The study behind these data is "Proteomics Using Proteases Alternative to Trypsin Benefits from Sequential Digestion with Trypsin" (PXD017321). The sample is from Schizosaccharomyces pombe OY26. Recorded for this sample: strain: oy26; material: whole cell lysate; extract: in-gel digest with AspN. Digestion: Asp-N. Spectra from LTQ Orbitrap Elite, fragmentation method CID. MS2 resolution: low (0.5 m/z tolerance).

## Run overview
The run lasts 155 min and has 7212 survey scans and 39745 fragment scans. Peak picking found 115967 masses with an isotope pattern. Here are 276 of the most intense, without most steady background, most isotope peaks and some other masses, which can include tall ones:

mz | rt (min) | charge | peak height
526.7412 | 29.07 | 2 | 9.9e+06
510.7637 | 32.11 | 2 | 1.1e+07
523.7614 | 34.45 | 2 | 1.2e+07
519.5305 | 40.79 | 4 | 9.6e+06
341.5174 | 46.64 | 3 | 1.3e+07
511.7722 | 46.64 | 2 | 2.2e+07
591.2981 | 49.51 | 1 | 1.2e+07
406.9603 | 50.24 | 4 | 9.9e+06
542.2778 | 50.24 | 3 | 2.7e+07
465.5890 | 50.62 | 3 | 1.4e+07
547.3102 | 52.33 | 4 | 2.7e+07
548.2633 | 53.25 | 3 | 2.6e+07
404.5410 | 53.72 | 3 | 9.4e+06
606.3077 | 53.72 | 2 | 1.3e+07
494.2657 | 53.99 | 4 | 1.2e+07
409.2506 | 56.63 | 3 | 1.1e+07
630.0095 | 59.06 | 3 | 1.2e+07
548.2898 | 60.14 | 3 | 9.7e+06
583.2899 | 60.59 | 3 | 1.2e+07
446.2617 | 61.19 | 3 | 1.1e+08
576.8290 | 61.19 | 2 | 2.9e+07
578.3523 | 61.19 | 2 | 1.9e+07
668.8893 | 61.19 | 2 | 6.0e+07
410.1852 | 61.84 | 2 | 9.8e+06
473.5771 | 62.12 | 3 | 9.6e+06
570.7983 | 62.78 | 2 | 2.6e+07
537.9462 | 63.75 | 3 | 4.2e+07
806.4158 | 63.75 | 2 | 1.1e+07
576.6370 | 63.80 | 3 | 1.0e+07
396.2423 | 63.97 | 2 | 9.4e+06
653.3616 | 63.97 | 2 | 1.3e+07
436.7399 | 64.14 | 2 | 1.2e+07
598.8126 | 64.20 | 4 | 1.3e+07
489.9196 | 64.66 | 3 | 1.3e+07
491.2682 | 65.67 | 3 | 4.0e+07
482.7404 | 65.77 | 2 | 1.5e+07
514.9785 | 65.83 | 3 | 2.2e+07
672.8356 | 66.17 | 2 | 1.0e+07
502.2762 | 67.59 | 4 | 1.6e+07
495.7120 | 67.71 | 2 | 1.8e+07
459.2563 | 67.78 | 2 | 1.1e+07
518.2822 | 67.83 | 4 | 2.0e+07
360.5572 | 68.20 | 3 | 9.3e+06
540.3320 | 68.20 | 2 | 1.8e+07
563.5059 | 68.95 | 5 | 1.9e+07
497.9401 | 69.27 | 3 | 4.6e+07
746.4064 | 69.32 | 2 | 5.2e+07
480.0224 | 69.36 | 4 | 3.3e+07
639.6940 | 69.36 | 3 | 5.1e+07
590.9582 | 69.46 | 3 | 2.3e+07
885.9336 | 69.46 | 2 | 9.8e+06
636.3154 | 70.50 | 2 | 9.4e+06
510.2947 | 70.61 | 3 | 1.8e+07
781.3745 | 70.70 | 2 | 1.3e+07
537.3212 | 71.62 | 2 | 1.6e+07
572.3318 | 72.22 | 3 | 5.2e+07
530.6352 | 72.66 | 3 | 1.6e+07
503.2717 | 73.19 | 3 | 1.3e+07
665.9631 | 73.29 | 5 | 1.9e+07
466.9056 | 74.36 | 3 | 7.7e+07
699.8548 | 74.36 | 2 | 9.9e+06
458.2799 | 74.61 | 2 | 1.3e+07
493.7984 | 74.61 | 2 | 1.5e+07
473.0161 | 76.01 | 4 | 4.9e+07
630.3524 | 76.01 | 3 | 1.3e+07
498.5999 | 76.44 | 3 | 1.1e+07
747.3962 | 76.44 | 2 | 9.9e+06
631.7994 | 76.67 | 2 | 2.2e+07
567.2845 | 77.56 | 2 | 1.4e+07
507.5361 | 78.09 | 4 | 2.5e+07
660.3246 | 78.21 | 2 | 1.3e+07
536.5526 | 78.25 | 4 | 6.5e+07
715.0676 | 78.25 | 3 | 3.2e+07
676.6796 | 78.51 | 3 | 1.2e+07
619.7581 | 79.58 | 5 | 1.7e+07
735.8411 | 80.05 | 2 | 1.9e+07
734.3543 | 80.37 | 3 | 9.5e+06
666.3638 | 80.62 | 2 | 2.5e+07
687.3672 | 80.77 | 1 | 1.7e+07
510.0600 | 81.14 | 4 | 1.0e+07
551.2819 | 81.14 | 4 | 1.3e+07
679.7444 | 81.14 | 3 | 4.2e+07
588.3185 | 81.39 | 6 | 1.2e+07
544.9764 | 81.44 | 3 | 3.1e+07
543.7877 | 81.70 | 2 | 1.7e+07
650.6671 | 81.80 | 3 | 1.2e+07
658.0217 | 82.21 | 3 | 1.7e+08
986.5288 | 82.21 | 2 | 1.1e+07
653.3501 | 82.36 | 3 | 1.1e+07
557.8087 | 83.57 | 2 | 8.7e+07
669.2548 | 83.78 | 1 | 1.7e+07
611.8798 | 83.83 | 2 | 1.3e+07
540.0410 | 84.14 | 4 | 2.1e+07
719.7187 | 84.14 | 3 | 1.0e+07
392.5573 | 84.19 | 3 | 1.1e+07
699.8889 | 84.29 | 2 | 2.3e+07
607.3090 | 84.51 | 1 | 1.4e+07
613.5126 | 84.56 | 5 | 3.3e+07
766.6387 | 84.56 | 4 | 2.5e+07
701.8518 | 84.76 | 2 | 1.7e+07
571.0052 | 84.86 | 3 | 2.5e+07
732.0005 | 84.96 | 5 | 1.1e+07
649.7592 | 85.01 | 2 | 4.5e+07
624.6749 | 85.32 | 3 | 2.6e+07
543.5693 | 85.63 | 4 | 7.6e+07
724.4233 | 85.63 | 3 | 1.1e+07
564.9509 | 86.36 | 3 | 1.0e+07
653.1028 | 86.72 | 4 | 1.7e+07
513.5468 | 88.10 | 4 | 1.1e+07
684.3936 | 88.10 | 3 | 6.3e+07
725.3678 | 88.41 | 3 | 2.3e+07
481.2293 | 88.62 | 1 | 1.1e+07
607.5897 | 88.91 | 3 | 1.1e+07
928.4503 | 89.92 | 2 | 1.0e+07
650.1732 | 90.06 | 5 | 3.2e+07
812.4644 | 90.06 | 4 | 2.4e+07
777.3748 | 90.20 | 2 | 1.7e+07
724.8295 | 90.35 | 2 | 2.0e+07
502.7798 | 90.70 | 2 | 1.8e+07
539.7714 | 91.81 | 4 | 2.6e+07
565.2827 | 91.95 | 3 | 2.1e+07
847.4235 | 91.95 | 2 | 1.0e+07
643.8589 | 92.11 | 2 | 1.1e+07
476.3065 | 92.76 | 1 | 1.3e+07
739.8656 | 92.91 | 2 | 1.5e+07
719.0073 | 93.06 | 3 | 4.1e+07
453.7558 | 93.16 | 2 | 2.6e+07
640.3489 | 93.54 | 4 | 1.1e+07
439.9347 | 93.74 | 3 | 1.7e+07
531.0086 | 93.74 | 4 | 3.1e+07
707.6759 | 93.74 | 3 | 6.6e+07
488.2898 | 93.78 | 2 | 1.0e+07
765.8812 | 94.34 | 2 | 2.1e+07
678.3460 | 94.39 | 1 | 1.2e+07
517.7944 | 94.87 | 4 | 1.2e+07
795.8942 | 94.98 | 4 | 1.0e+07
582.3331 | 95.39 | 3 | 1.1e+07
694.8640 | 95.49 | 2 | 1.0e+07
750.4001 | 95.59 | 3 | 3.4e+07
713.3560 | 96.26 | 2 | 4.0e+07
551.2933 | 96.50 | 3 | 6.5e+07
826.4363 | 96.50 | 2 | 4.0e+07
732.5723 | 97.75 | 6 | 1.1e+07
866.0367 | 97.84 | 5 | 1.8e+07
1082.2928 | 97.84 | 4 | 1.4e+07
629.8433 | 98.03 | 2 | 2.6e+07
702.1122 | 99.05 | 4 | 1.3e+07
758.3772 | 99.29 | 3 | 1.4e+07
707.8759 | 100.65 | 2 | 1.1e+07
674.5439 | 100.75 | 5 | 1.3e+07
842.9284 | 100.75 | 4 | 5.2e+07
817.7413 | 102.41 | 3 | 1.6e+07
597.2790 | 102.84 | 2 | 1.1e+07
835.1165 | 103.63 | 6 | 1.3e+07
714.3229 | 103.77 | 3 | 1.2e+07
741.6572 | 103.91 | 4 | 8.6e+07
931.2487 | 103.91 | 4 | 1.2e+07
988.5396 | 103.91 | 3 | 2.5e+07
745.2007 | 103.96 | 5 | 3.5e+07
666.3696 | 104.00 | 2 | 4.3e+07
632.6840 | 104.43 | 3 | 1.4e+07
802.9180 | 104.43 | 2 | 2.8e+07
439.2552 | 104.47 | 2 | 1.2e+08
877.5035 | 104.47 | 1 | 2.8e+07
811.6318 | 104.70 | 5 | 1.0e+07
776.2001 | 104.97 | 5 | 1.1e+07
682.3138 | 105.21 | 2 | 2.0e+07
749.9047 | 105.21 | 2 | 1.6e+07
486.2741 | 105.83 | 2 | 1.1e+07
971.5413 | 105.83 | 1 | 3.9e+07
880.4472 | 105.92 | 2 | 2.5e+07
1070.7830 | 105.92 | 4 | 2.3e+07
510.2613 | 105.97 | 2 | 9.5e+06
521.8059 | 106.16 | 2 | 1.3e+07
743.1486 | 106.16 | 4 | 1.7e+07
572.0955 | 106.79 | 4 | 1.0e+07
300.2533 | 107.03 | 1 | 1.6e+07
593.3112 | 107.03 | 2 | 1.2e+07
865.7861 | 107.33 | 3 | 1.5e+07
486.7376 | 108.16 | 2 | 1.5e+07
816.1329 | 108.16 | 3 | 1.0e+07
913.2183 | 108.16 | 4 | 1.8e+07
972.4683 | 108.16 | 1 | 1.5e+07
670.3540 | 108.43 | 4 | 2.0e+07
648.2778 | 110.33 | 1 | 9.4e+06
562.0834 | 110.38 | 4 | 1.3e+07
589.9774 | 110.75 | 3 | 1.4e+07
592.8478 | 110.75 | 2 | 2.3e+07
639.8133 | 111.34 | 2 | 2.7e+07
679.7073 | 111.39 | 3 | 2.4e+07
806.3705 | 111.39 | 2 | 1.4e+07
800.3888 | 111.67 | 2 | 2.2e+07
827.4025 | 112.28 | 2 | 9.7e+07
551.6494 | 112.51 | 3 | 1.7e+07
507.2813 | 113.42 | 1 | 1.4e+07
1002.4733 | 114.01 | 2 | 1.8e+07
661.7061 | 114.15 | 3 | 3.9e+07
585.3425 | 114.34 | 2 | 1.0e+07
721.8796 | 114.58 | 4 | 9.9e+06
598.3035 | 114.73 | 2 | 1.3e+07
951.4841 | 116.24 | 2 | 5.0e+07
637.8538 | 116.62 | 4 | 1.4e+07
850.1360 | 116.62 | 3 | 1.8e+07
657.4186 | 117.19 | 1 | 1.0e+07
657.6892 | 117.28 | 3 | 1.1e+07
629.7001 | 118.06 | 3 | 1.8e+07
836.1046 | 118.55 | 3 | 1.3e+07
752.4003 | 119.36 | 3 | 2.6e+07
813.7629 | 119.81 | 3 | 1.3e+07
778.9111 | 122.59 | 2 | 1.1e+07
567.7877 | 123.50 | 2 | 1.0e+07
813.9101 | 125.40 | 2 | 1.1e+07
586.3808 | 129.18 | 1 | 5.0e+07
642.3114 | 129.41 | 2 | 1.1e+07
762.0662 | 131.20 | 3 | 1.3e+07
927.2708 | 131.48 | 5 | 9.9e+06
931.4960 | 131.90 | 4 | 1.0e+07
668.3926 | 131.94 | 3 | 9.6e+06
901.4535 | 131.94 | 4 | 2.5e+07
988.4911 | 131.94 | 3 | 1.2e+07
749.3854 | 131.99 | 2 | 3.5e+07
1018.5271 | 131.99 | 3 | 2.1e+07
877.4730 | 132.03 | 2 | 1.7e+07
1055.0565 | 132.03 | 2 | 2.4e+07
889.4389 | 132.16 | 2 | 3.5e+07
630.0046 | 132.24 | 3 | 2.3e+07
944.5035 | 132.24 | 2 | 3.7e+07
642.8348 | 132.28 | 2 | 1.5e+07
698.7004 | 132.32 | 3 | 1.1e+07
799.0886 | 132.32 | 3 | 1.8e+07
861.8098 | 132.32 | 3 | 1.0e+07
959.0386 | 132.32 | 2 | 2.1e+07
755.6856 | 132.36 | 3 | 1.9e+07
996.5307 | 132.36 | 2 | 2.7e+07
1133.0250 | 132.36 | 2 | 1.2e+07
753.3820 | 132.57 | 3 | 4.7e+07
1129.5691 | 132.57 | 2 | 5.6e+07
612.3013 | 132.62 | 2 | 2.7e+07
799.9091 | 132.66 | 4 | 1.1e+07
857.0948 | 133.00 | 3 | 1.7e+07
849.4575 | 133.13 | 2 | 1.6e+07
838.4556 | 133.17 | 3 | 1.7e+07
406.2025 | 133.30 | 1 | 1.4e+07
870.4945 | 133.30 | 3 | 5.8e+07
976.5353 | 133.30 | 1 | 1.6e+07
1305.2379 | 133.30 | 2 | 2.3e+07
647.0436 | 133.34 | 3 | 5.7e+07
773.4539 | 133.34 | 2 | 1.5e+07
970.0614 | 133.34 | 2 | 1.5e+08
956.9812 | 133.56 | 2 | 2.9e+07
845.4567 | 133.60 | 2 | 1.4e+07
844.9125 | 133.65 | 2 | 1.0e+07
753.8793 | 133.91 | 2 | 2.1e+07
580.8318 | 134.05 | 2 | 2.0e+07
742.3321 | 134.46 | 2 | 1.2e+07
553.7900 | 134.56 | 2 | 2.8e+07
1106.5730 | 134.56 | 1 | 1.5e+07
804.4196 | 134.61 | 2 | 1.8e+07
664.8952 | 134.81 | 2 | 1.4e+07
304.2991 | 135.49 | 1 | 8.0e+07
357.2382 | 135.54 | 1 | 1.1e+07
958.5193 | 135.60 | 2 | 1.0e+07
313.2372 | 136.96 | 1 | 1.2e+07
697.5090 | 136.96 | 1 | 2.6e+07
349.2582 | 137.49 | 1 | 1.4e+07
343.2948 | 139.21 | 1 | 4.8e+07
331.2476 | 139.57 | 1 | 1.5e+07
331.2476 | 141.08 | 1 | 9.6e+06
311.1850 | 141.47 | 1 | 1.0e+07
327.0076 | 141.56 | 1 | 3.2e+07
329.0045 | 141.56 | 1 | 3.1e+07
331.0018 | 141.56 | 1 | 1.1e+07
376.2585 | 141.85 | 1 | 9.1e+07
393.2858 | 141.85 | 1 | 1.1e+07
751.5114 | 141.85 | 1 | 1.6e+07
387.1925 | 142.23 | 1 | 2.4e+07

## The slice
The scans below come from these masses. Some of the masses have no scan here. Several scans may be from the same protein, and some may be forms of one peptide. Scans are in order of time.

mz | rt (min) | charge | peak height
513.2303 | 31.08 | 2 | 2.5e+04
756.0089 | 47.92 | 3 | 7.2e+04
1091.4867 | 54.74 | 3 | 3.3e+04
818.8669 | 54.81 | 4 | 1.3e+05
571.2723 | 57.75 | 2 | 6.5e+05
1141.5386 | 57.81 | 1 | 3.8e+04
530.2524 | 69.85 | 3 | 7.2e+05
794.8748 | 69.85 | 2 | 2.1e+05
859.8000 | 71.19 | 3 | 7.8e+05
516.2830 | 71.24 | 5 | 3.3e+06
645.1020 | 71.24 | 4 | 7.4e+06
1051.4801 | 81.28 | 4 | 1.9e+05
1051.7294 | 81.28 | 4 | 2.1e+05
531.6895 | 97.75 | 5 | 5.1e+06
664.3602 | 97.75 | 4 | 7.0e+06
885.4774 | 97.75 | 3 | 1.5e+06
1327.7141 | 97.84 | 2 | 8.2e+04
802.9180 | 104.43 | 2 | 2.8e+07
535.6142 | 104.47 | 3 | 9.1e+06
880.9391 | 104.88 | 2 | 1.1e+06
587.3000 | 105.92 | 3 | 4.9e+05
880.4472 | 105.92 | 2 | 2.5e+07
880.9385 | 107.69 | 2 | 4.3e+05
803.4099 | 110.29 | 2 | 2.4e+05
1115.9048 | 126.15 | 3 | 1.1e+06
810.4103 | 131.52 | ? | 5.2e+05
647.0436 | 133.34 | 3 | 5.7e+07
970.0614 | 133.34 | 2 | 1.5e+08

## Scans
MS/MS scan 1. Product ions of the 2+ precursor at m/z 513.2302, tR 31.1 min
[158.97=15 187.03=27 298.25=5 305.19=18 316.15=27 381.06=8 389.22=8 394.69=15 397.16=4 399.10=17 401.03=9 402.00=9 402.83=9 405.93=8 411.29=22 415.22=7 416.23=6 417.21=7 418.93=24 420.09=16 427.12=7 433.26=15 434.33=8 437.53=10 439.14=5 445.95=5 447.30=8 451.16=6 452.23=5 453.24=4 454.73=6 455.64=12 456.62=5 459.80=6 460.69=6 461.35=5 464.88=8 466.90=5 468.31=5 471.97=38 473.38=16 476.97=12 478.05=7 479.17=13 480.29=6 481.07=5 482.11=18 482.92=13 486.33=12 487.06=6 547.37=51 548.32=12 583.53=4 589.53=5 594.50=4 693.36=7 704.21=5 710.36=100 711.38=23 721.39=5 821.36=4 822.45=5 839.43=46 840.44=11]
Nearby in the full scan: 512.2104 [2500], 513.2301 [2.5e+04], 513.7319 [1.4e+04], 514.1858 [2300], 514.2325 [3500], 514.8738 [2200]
Proposed sequence: DAEYNQSAK
How sure: firm, 99%
Peak assignments:
mz,ion
710.36,y6
547.37,y5
839.43,y7
187.03,b2
316.15,b3
711.38,y6 iso1
305.19,y3
433.26,y4
479.17,b4
548.32,y5 iso1
455.64,y8++
840.44,y7 iso1
415.22,y4-H2O
451.16,a4
298.25,b3-H2O
704.21,b6-NH3
822.45,y7-NH3
721.39,b6
821.36,y7-H2O

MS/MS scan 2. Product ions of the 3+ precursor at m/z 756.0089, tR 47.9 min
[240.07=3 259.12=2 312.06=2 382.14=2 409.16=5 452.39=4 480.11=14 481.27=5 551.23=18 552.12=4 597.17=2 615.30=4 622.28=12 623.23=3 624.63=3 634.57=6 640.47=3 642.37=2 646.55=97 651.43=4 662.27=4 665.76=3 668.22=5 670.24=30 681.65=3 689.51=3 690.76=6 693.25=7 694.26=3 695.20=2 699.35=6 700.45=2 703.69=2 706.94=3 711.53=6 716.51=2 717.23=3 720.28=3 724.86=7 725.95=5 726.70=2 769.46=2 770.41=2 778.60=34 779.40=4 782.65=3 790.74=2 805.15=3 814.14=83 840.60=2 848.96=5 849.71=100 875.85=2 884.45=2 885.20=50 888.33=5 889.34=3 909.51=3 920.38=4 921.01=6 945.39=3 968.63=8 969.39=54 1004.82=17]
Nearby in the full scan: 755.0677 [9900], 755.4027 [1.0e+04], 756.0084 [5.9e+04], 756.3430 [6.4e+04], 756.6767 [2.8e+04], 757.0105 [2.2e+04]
Proposed sequence: EEAPAAAAASENEHPEPKESTT
How sure: firm, 99%
Peak assignments:
mz,ion
849.71,y16++
646.55,y19+++
814.14,y15++
969.39,y19++
885.20,y17++
778.60,y14++
670.24,y20+++
551.23,b6-H2O
1004.82,y20++
480.11,b5-H2O
622.28,b7-H2O
699.35,y12++
888.33,y8
481.27,b5-H2O iso1
662.27,y6
552.12,b6-H2O iso1
889.34,y8 iso1
623.23,b7-H2O iso1
259.12,b2

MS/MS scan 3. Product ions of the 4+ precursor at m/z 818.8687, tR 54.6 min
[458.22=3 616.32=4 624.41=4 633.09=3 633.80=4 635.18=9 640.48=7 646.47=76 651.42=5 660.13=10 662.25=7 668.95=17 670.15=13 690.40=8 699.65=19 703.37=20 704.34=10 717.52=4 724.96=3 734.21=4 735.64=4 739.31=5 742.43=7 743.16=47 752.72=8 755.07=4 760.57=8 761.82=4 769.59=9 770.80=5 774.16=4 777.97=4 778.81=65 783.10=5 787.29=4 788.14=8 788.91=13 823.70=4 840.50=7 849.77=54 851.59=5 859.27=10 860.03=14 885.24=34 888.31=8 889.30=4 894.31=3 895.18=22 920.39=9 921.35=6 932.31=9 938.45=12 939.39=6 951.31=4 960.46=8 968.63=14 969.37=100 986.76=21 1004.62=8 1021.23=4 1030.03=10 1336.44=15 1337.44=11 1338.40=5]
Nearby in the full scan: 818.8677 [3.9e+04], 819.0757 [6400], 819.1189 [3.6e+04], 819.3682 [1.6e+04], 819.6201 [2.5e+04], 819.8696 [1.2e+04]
Relative to scan 2, the neutral mass is about 1006.44 Da heavier. Recurring here: that scan's y8, y12++, y14++, y16++, y17++, y19++, y19+++ and y20++.
Proposed sequence: DAEYNQSAKEEAPAAAAASENEHPEPKESTT
How sure: firm, 99%
Peak assignments:
mz,ion
969.37,y19++
646.47,y19+++
778.81,y14++
849.77,y16++
743.16,y13++
885.24,y17++
895.18,b18++
986.76,y28+++
703.37,b6-H2O
699.65,y12++
668.95,b12++
1336.44,b12
938.45,b19++
1337.44,b12 iso1
704.34,b6-H2O iso1
859.27,b17++
920.39,y18++
635.18,y11++
932.31,y27+++
888.31,y8
1004.62,y20++
662.25,y6
889.30,y8 iso1

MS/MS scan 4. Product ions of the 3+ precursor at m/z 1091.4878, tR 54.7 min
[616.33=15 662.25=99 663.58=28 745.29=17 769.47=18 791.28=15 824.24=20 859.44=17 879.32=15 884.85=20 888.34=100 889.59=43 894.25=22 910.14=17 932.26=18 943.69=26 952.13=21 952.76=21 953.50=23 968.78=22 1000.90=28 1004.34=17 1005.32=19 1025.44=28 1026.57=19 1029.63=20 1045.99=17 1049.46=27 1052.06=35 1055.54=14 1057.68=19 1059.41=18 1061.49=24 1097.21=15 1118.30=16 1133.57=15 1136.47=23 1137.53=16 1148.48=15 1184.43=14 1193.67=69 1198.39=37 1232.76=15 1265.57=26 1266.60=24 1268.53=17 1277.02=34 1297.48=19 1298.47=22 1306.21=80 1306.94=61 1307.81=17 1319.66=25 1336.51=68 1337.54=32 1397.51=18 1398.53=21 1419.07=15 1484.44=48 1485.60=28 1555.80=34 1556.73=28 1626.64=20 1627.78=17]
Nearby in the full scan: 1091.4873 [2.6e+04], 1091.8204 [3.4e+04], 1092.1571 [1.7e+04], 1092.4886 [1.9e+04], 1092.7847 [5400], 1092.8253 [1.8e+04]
Same neutral mass as scan 3, in a different charge state and at about the same time. The peaks in common include scan 3's b12, b17++, y6, y8, y17++ and y20++.
Proposed sequence: DAEYNQSAKEEAPAAAAASENEHPEPKESTT
How sure: firm, 99%
Peak assignments:
mz,ion
888.34,y8
662.25,y6
1306.21,b25++
1336.51,b12
1484.44,y13
1052.06,b30+++
1555.80,y14
1277.02,y25++
1337.54,b12 iso1
1025.44,y9
1556.73,y14 iso1
1485.60,y13 iso1
1265.57,b11
1266.60,b11 iso1
1136.47,b10
968.78,y19++
1626.64,y15
884.85,y17++
1026.57,y9 iso1
1397.51,y12 or y27++
859.44,b17++
1268.53,y11
1627.78,y15 iso1
1004.34,y20++
1137.53,b10 iso1
791.28,y7
1419.07,b27++
879.32,b8
1133.57,y22++

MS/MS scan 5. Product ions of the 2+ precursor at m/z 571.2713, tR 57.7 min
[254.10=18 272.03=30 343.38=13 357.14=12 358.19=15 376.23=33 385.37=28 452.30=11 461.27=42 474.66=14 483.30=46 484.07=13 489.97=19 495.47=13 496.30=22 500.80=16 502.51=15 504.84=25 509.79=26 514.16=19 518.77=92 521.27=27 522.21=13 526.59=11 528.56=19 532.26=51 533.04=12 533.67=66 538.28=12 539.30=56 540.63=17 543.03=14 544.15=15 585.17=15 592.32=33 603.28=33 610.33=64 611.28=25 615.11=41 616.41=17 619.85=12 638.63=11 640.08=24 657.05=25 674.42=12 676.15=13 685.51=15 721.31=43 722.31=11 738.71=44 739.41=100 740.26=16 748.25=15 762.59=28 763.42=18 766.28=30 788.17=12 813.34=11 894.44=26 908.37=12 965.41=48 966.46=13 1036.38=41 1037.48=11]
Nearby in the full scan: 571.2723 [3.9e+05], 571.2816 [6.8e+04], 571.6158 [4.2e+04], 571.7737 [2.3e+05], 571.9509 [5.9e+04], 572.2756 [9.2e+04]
Proposed sequence: DSSLEAYKAAS
How sure: firm, 99%
Peak assignments:
mz,ion
739.41,y7
518.77,b10++
610.33,y6
539.30,y5
532.26,b5
965.41,b9
483.30,b9++
1036.38,b10
376.23,y4
603.28,b6
766.28,b7
272.03,b3-H2O
521.27,y5-H2O
894.44,b8
611.28,y6 iso1
514.16,b5-H2O or y10++
740.26,y7 iso1
585.17,b6-H2O
748.25,b7-H2O
358.19,y4-H2O
966.46,b9 iso1
1037.48,b10 iso1

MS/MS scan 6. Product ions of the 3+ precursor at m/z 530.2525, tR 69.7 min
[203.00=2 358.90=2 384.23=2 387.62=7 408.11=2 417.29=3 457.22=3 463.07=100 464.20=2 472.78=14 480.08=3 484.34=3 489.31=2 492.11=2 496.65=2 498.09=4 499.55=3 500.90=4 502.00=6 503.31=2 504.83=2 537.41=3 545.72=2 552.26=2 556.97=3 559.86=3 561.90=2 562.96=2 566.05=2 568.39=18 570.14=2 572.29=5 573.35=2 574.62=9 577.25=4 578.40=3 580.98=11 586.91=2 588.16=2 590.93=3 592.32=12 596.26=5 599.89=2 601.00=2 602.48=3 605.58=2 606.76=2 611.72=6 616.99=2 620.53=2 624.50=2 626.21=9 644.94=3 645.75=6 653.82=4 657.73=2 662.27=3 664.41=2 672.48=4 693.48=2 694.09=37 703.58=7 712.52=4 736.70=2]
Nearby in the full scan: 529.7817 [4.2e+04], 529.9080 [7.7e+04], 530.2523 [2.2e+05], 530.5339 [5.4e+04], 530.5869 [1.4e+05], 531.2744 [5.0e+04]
Proposed sequence: DSPESAC[+57.0215]HLAKQVF
How sure: firm, 99%
Peak assignments:
mz,ion
463.07,y12+++
694.09,y12++
592.32,y5
580.98,y10++

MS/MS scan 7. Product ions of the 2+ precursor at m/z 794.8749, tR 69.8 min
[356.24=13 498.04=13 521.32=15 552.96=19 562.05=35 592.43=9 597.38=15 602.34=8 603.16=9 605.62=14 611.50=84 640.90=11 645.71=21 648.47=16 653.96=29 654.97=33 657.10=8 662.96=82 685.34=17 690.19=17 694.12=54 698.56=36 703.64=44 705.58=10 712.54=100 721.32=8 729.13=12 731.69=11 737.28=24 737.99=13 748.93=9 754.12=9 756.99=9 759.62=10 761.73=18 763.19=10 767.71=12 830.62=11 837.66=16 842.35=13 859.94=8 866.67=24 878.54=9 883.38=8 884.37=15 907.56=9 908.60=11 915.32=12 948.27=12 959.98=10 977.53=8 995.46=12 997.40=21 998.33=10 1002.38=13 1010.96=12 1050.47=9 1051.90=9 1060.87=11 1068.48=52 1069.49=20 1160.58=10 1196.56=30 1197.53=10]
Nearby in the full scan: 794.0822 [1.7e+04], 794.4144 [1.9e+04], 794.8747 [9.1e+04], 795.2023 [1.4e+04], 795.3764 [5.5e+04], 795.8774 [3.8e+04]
Proposed sequence: DSPESAC[+57.0215]HLAKQVF
How sure: firm, 99%
Peak assignments:
mz,ion
712.54,b13++
662.96,b12++
694.12,y12++
1068.48,b10
1196.56,b11
997.40,b9
1069.49,b10 iso1
521.32,y4
884.37,b8
1160.58,y10
1197.53,b11 iso1
998.33,b9 iso1
705.58,y6
1050.47,b10-H2O
592.43,y5

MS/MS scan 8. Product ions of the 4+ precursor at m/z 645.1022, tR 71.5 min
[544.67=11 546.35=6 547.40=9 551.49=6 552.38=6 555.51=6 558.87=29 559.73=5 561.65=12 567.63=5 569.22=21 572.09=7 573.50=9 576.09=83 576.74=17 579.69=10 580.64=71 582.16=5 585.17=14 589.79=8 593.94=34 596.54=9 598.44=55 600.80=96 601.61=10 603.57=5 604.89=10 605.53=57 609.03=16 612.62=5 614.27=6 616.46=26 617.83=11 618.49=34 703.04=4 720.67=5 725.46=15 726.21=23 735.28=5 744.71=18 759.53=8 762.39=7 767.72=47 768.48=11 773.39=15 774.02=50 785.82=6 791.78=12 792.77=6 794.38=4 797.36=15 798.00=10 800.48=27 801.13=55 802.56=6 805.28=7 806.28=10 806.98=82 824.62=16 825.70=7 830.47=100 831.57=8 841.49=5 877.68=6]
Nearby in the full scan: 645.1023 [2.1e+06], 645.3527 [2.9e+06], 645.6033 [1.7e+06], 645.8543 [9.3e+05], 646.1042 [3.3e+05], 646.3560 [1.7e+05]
Proposed sequence: DKNATARERVLKGLEAVANHGSVAA
How sure: good, 95%
Peak assignments:
mz,ion
598.44,y13++
726.21,y8

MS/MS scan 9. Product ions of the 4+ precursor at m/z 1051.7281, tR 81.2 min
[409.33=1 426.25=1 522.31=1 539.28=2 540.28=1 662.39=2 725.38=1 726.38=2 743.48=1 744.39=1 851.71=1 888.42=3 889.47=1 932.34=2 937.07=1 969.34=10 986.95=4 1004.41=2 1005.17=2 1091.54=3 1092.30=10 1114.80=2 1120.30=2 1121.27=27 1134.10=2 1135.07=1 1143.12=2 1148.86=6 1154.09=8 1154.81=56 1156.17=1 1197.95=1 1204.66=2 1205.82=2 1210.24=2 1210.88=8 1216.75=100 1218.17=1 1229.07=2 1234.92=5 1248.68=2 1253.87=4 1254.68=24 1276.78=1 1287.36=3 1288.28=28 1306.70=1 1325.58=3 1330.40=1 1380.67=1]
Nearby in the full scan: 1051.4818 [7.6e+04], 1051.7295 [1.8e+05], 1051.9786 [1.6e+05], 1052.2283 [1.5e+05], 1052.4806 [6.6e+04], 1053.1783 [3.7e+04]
Proposed sequence: DNLTLWTSDAEYNQSAKEEAPAAAAASENEHPEPKESTT as its M+1 isotope
How sure: fair, 80%
Peak assignments:
mz,ion
1154.81,y10
969.34,y19++ or b17++
888.42,y8
1091.54,y31+++
1325.58,y37+++
539.28,b5-H2O
889.47,y8 iso1

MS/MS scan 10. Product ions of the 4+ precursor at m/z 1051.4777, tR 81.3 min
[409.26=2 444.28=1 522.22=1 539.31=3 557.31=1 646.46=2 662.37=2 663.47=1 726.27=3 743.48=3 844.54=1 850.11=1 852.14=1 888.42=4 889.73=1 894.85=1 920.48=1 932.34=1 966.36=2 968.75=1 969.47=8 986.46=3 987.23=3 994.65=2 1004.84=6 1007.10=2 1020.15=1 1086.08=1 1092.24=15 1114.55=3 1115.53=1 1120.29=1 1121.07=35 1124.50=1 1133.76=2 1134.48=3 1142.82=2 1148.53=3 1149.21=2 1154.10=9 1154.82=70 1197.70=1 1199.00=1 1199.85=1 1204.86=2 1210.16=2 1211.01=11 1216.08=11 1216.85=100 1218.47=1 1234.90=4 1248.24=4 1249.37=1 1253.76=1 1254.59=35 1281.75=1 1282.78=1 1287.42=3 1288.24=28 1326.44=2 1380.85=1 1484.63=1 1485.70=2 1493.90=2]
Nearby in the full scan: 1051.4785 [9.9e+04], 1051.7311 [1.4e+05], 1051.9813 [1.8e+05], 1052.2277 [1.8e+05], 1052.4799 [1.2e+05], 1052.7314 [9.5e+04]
Compared with scan 3, the neutral mass is about 930.44 Da heavier. The peaks in common include that scan's y6, y8 and y20++. Moved by the same mass, divided by the ion's charge: that scan's b12++ to 1134.48 (b20++ here).
Proposed sequence: DNLTLWTSDAEYNQSAKEEAPAAAAASENEHPEPKESTT
How sure: good, 90%
Peak assignments:
mz,ion
1154.82,y10
1004.84,y20++
888.42,y8
726.27,b6-NH3
539.31,b5-H2O
1134.48,b20++
743.48,b6
1133.76,y22++
662.37,y6
663.47,y6 iso1

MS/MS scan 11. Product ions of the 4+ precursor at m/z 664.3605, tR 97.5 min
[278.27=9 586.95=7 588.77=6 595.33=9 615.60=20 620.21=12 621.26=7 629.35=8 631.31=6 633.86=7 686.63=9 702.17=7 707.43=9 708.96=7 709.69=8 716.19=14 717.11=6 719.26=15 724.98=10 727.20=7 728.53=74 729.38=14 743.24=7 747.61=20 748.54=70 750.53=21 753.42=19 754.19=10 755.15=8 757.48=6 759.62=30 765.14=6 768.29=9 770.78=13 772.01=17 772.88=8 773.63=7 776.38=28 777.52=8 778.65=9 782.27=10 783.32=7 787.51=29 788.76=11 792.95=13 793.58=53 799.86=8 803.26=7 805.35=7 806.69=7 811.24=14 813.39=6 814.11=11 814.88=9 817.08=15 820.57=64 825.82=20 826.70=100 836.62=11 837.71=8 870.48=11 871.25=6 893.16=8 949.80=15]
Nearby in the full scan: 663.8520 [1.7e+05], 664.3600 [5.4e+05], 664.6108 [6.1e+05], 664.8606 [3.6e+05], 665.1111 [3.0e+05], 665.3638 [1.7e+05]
Proposed sequence: [+42.0106]-SAKSENKQSVKALEELLKHLTVC[+57.0215]
How sure: firm, 98%
Peak assignments:
mz,ion
793.58,b21+++
787.51,b7
776.38,y20+++
615.60,b11++
772.01,b14++
949.80,b17++
836.62,b15++
870.48,y7 or y15++
707.43,b13++
278.27,y2
893.16,b16++
629.35,y5
631.31,a6
757.48,y6

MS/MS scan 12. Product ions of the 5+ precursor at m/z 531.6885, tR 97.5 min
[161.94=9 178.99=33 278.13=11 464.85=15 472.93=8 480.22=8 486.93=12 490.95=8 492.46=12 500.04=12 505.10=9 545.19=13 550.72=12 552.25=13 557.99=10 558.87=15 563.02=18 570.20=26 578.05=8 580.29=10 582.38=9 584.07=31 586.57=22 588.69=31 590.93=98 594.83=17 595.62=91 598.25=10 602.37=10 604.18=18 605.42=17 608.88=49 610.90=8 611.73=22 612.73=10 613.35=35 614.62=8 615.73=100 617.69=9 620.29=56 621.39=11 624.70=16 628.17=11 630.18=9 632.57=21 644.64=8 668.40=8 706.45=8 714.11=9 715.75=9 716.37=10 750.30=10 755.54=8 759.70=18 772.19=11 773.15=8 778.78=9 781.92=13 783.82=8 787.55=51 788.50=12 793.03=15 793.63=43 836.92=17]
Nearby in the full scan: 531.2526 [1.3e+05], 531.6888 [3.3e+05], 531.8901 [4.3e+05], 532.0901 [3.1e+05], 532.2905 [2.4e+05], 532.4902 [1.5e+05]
Same neutral mass as scan 11, in a different charge state and at about the same time. Recurring here: scan 11's b7, b11++, b14++ and y2.
Proposed sequence: [+42.0106]-SAKSENKQSVKALEELLKHLTVC[+57.0215]
How sure: firm, 98%
Peak assignments:
mz,ion
615.73,b11++
595.62,b16+++
787.55,b7
178.99,y1
545.19,b5
788.50,b7 iso1
492.46,y8++ or y4
278.13,y2
772.19,b14++

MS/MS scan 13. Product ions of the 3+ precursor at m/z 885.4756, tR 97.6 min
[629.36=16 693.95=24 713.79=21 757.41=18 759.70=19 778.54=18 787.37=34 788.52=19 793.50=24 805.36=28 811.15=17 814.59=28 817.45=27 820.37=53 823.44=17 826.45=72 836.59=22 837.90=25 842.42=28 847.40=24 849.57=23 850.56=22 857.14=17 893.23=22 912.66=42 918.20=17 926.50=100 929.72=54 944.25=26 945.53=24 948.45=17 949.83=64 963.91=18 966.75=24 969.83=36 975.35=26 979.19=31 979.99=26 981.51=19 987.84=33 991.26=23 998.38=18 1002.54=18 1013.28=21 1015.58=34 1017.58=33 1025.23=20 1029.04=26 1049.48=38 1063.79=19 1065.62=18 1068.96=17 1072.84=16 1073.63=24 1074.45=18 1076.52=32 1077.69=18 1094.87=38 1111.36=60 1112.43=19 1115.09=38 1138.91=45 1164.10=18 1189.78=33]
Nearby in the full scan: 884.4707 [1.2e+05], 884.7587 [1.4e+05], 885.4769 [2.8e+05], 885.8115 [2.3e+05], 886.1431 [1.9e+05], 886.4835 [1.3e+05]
Same neutral mass as scan 11, in a different charge state and at about the same time. The peaks in common include scan 11's b7, b15++, b16++, b17++, y5 and y6.
Proposed sequence: [+42.0106]-SAKSENKQSVKALEELLKHLTVC[+57.0215]
How sure: firm, 98%
Peak assignments:
mz,ion
949.83,b17++
1138.91,b20++
787.37,b7
893.23,b16++
836.59,b15++
788.52,b7 iso1
757.41,y6
1002.54,b9
629.36,y5

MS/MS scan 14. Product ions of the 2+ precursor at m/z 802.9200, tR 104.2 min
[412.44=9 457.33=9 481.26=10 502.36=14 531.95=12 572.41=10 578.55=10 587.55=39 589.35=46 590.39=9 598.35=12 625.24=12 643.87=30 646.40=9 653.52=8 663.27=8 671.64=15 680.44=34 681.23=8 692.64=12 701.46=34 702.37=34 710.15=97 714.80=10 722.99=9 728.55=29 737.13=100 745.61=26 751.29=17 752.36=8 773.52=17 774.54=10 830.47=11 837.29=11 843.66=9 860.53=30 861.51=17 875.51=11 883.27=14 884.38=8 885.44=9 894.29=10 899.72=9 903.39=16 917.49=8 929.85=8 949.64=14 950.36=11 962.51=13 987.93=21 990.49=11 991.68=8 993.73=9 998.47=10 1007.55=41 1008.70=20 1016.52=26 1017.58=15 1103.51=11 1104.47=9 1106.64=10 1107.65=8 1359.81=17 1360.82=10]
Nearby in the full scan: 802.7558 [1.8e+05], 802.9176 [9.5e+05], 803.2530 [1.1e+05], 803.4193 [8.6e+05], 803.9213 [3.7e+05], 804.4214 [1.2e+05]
Proposed sequence: DAPSQVFSAISKQLN
How sure: firm, 99%
Peak assignments:
mz,ion
737.13,b14++
710.15,y13++
589.35,y5
1007.55,y9
680.44,b13++
702.37,y6
860.53,y8
745.61,y14++
1016.52,b10
1008.70,y9 iso1
1359.81,b13
861.51,y8 iso1
773.52,y7
903.39,b9
1017.58,b10 iso1
502.36,y4
598.35,b6
1103.51,b11
1106.64,y10
481.26,b5-H2O
998.47,b10-H2O
774.54,y7 iso1
1360.82,b13 iso1
885.44,b9-H2O
1104.47,b11 iso1
590.39,y5 iso1
1107.65,y10 iso1

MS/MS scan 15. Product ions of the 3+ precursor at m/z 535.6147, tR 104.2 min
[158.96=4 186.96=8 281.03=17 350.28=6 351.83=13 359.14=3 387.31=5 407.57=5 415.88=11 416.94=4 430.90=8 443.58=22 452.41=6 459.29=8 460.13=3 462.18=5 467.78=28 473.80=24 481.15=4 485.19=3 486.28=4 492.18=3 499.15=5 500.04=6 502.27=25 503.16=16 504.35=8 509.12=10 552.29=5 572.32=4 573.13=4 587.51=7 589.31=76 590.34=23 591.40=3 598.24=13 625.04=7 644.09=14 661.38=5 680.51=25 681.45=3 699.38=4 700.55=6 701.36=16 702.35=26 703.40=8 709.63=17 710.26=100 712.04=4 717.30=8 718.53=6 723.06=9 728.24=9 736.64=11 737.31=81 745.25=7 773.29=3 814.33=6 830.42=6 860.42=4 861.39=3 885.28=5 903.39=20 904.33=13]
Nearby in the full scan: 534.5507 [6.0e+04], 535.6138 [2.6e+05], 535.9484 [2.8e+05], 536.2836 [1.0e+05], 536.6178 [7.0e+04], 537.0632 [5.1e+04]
The same neutral mass as scan 14, in a different charge state and at about the same time. Shared peaks include that scan's b9, b13++, b14++, y4, y5, y6, y8 and y13++.
Proposed sequence: DAPSQVFSAISKQLN
How sure: firm, 99%
Peak assignments:
mz,ion
710.26,y13++
737.31,b14++
589.31,y5
702.35,y6
680.51,b13++
502.27,y4
590.34,y5 iso1
903.39,b9
701.36,y13-NH3++ or y13-H2O++
904.33,b9 iso1
351.83,y6++
598.24,b6
509.12,b10++
186.96,b2
703.40,y6 iso1
430.90,y8++
814.33,b8-H2O
387.31,y7++
499.15,b5
552.29,b11++
661.38,y12++
481.15,b5-H2O
572.32,y5-NH3
158.96,a2
860.42,y8

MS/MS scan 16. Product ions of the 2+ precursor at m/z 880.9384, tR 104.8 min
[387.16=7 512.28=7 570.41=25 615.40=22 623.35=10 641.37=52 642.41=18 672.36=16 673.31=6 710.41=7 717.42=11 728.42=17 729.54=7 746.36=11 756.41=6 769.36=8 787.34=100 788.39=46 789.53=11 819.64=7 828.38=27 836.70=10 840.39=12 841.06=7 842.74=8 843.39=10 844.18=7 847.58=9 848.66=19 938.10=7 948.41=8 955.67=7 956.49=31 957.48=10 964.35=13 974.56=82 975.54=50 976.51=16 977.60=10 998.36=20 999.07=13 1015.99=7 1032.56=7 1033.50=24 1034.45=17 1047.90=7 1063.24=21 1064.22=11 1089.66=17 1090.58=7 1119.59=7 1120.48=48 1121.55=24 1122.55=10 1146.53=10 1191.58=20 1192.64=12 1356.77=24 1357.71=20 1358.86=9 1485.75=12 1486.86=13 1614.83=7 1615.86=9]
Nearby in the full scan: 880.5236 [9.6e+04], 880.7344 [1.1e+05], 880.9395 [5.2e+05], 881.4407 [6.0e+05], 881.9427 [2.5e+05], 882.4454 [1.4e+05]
Proposed sequence: DAAKALASFVN[+0.9840]GPIEEQ
How sure: firm, 99%
Peak assignments:
mz,ion
787.34,y7
974.56,b10
641.37,b7
975.54,b10 iso1
1120.48,y10
788.39,y7 iso1
956.49,b10-H2O
570.41,b6
1121.55,y10 iso1
1033.50,y9
1356.77,b14
615.40,y5
1191.58,y11
642.41,b7 iso1
728.42,b8
1034.45,y9 iso1
1089.66,b11
672.36,y6
1486.86,y14-NH3
1192.64,y11 iso1
1485.75,b15
1146.53,b12
623.35,b7-H2O
1615.86,b16 iso1
769.36,y7-H2O
1614.83,b16
729.54,b8 iso1
1090.58,b11 iso1
710.41,b8-H2O
387.16,y3-H2O
673.31,y6 iso1

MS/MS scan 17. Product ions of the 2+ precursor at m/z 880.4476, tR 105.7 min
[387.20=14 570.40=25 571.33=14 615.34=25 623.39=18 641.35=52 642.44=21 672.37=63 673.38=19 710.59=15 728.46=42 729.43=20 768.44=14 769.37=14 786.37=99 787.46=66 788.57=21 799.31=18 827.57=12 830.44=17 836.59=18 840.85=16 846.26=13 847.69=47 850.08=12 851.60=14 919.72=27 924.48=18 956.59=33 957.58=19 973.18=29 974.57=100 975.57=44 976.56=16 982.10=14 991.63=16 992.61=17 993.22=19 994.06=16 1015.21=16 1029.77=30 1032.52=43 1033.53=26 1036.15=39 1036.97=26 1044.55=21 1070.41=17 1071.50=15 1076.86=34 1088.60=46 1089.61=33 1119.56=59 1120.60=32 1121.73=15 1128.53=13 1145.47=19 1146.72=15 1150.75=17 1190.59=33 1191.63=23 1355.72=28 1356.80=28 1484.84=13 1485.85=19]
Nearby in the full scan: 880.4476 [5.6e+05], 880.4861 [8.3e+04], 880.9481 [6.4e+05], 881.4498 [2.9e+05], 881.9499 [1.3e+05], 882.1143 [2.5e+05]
Against scan 16, this peptide measures about 0.98 Da lighter. Shared peaks include that scan's b6, b7, b8, b10, y5 and y6.
Proposed sequence: DAAKALASFVNGPIEEQ
How sure: firm, 99%
Peak assignments:
mz,ion
974.57,b10
786.37,y7
787.46,y7 iso1
672.37,y6
1119.56,y10
641.35,b7
1088.60,b11
975.57,b10 iso1
1032.52,y9
728.46,b8
956.59,b10-H2O
1190.59,y11
1089.61,b11 iso1
1120.60,y10 iso1
1355.72,b14
1033.53,y9 iso1
615.34,y5
570.40,b6
1191.63,y11 iso1
642.44,b7 iso1
729.43,b8 iso1
673.38,y6 iso1
957.58,b10-H2O iso1
623.39,b7-H2O
387.20,y3-H2O
1484.84,b15
1128.53,b12-NH3

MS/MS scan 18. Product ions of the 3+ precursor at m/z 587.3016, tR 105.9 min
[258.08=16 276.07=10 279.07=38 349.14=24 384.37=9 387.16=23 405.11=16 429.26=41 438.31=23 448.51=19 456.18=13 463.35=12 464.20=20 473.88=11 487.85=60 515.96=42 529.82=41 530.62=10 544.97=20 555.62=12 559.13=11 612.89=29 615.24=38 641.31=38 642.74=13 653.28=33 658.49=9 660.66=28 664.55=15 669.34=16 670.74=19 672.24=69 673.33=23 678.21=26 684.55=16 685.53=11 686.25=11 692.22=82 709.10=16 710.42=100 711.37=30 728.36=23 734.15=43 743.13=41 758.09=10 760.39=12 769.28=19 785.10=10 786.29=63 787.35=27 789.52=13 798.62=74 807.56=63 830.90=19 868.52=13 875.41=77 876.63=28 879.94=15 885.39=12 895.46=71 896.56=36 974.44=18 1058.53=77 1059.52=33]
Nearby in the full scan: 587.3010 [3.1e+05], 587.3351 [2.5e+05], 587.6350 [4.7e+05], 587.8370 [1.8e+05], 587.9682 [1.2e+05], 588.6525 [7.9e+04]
The same neutral mass as scan 17, in a different charge state and at about the same time. Recurring here: that scan's b7, b8, b10, y5, y6 and y7.
Proposed sequence: DAAKALASFVNGPIEEQ
How sure: firm, 99%
Peak assignments:
mz,ion
875.41,b9
672.24,y6
807.56,b16++
786.29,y7
487.85,b10++
743.13,b15++
641.31,b7
615.24,y5
612.89,b13-H2O++
673.33,y6 iso1
728.36,b8
438.31,b9++
544.97,b11++
769.28,y7-NH3
974.44,b10
669.34,b14-H2O++
405.11,y3
258.08,b3
885.39,y8
276.07,y2

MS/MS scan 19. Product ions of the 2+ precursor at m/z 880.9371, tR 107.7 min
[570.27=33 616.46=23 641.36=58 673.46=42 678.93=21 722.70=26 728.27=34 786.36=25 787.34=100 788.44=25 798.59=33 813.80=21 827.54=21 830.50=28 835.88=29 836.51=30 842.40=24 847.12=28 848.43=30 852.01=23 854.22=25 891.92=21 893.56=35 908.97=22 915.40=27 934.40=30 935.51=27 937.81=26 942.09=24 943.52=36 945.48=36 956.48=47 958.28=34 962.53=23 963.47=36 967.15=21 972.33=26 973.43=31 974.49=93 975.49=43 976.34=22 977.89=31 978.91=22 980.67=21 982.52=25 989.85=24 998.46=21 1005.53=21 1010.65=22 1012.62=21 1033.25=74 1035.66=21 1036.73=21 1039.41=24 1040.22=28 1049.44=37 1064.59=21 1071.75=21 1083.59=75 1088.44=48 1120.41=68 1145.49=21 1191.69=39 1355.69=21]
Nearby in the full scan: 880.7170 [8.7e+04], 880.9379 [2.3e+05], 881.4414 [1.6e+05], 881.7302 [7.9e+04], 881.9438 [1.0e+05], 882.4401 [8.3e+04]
The same precursor as scan 16, but 3 min later. A modification may sit on another residue here, which would move the fragments between the two sites. Recurring here: that scan's b6, b7, b8, b10, y7, y9, y10 and y11.
Proposed sequence: DAAKALASFVNGPIEEQ[+0.9840]
How sure: good, 85%
Peak assignments:
mz,ion
787.34,y7
974.49,b10
1033.25,y9
1120.41,y10
641.36,b7
1088.44,b11
956.48,b10-H2O
975.49,b10 iso1
673.46,y6
1191.69,y11
728.27,b8
570.27,b6
788.44,y7 iso1
616.46,y5
1355.69,b14
1145.49,b12

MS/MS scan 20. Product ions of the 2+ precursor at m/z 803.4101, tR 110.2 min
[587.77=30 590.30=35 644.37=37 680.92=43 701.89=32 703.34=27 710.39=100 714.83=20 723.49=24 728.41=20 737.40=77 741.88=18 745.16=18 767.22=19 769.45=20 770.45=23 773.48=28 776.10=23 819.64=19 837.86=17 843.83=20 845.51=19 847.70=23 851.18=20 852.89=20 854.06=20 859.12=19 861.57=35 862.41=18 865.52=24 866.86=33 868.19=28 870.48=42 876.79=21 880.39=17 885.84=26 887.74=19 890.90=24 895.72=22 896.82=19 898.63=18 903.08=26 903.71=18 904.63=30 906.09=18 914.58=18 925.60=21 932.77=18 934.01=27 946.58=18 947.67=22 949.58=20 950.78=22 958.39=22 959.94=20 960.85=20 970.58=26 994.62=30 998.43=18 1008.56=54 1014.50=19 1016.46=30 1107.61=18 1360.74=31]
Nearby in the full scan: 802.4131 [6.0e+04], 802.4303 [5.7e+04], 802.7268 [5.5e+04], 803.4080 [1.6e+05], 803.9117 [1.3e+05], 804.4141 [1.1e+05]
Relative to scan 14, this peptide measures about 0.98 Da heavier. The peaks in common include that scan's b10, b13++, b14++ and y13++.
Proposed sequence: DAPSQVFSAISKQ[+0.9840]LN
How sure: good, 95%
Peak assignments:
mz,ion
710.39,y13++
737.40,b14++
1008.56,y9
680.92,b13++
590.30,y5
861.57,y8
1360.74,b13
1016.46,b10
703.34,y6
862.41,y8 iso1
1107.61,y10
998.43,b10-H2O

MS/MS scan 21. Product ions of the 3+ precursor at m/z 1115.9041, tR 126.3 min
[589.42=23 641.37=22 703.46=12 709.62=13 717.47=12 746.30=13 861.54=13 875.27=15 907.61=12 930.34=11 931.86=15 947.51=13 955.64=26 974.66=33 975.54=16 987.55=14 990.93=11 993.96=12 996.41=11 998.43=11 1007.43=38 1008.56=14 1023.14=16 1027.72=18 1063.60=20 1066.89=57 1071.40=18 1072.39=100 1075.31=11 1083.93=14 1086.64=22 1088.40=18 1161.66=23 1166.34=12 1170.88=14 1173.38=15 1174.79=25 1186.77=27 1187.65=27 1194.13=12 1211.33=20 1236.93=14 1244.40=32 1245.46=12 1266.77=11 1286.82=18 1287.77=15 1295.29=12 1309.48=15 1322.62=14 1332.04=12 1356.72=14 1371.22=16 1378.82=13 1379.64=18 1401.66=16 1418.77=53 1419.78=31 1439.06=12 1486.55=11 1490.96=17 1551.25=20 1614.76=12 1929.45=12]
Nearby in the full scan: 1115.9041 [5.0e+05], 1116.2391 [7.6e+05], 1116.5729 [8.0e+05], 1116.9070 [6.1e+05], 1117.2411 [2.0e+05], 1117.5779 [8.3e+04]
Relative to scan 17, the neutral mass is about 1585.81 Da heavier. The peaks in common include scan 17's b7, b10 and b11.
Proposed sequence: DAAKALASFVNGPIEEQDAPSQVFSAISKQLN
How sure: good, 90%
Peak assignments:
mz,ion
1418.77,y13
1007.43,y9
974.66,b10
1419.78,y13 iso1
1186.77,y22++
955.64,b19-H2O++
589.42,y5
641.37,b7
1551.25,b30++
1088.40,b11
1379.64,b27++ or y26-H2O++
1401.66,y13-NH3
975.54,b10 iso1
931.86,y17++
1322.62,b26++
1008.56,y9 iso1
996.41,y18++

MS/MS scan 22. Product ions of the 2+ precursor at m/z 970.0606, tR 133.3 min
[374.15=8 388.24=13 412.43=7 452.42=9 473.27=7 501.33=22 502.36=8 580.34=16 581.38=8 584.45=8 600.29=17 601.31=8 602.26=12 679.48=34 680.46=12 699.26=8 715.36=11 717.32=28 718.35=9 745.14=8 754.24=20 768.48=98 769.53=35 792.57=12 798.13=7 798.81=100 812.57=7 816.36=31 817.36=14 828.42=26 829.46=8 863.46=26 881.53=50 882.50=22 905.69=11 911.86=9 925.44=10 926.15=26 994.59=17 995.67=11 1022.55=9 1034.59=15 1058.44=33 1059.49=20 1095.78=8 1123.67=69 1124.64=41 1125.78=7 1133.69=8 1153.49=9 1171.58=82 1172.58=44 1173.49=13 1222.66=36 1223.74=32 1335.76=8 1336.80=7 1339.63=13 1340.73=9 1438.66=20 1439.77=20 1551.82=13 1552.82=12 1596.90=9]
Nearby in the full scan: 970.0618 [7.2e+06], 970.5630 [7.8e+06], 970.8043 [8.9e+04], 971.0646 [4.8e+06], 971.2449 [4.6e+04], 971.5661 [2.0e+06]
Proposed sequence: DVEPYLVELLPAVIAKVA
How sure: firm, 99%
Peak assignments:
mz,ion
798.81,y15++
768.48,y8
1171.58,b10
1123.67,y11
881.53,y9
1172.58,b10 iso1
1124.64,y11 iso1
1222.66,y12
769.53,y8 iso1
1058.44,b9
1223.74,y12 iso1
816.36,b7
717.32,b6
863.46,y16++ or y9-H2O
501.33,y5
882.50,y9 iso1
1438.66,b13
1059.49,b9 iso1
1439.77,b13 iso1
600.29,y6
994.59,y10
817.36,b7 iso1
388.24,y4
1551.82,b14
1339.63,b12
1552.82,b14 iso1
995.67,y10 iso1
1153.49,b10-H2O
718.35,b6 iso1
1340.73,b12 iso1
601.31,y6 iso1
699.26,b6-H2O
1335.76,y13
502.36,y5 iso1
1336.80,y13 iso1

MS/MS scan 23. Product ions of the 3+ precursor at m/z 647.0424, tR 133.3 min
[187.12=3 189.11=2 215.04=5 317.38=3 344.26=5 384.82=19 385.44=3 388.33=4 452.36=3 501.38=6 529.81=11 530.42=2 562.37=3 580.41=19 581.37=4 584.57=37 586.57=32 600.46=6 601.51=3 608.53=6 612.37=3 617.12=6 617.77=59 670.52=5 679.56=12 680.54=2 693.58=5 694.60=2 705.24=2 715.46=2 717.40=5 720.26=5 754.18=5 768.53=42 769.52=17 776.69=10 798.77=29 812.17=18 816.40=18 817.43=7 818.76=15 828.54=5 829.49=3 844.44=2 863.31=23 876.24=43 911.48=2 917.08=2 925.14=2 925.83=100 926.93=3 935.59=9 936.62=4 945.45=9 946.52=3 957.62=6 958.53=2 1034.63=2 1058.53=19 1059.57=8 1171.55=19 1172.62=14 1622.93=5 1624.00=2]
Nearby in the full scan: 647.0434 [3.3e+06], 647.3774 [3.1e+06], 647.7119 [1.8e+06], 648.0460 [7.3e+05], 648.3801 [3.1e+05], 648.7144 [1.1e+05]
The same neutral mass as scan 22, in a different charge state and at about the same time. Shared peaks include that scan's b7, b9, b10, y4, y5, y6, y8 and y15++.
Proposed sequence: DVEPYLVELLPAVIAKVA
How sure: firm, 99%
Peak assignments:
mz,ion
925.83,b17++
876.24,b16++
768.53,y8
586.57,b10++
798.77,y15++
863.31,y16++
1171.55,b10
1058.53,b9
384.82,y8++
812.17,b15++
816.40,b7
769.52,y8 iso1
1172.62,b10 iso1
529.81,b9++
776.69,b14++
945.45,b8
1059.57,b9 iso1
817.43,b7 iso1
600.46,y6
501.38,y5
215.04,b2
1622.93,b15
717.40,b6
670.52,b12++
344.26,b3
388.33,y4
187.12,a2
562.37,y11++
601.51,y6 iso1
946.52,b8 iso1
612.37,y12++
189.11,y2
1624.00,b15 iso1

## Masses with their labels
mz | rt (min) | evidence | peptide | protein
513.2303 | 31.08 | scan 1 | DAEYNQSAK | rad25
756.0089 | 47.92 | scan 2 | EEAPAAAAASENEHPEPKESTT | rad25
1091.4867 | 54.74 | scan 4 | DAEYNQSAKEEAPAAAAASENEHPEPKESTT | rad25
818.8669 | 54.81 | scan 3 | DAEYNQSAKEEAPAAAAASENEHPEPKESTT | rad25
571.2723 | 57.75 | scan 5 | DSSLEAYKAAS | rad25
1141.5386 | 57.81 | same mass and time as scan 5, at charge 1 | DSSLEAYKAAS | rad25
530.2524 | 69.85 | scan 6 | DSPESAC[+57.0215]HLAKQVF | rad25
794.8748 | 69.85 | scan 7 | DSPESAC[+57.0215]HLAKQVF | rad25
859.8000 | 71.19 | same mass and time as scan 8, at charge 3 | DKNATARERVLKGLEAVANHGSVAA | tef3
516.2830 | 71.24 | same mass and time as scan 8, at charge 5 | DKNATARERVLKGLEAVANHGSVAA | tef3
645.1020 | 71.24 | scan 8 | DKNATARERVLKGLEAVANHGSVAA | tef3
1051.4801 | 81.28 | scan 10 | DNLTLWTSDAEYNQSAKEEAPAAAAASENEHPEPKESTT | rad25
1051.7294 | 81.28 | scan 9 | DNLTLWTSDAEYNQSAKEEAPAAAAASENEHPEPKESTT as its M+1 isotope (uncertain) | rad25, if the peptide is right
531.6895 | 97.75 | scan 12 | [+42.0106]-SAKSENKQSVKALEELLKHLTVC[+57.0215] | tef3
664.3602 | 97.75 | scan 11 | [+42.0106]-SAKSENKQSVKALEELLKHLTVC[+57.0215] | tef3
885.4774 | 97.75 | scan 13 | [+42.0106]-SAKSENKQSVKALEELLKHLTVC[+57.0215] | tef3
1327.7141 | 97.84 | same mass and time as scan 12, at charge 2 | [+42.0106]-SAKSENKQSVKALEELLKHLTVC[+57.0215] | tef3
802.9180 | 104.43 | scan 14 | DAPSQVFSAISKQLN | tef3
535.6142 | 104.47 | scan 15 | DAPSQVFSAISKQLN | tef3
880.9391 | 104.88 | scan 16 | DAAKALASFVN[+0.9840]GPIEEQ | tef3
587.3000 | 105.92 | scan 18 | DAAKALASFVNGPIEEQ | tef3
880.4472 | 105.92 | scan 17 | DAAKALASFVNGPIEEQ | tef3
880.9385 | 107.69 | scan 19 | DAAKALASFVNGPIEEQ[+0.9840] | tef3
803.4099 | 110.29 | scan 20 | DAPSQVFSAISKQ[+0.9840]LN | tef3
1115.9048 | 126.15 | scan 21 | DAAKALASFVNGPIEEQDAPSQVFSAISKQLN | tef3
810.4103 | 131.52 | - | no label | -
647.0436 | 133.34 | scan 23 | DVEPYLVELLPAVIAKVA | tef3
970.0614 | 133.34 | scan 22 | DVEPYLVELLPAVIAKVA | tef3

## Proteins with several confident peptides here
- Scans 1, 2, 3, 4, 5, 6, 7 and 10: 6 peptides of Checkpoint signal transducer rad25 (rad25, P42657). These scans cover residues 147-157, 187-200 and 227-265 of its 270 residues. Scan 9 may belong here too.
- Scans 8, 11, 12, 13, 14, 15, 16, 17, 18, 19, 20, 21, 22 and 23: 6 peptides of Elongation factor 3 (tef3, O94489). These scans cover residues 2-24 and 31-105 of its 1047 residues.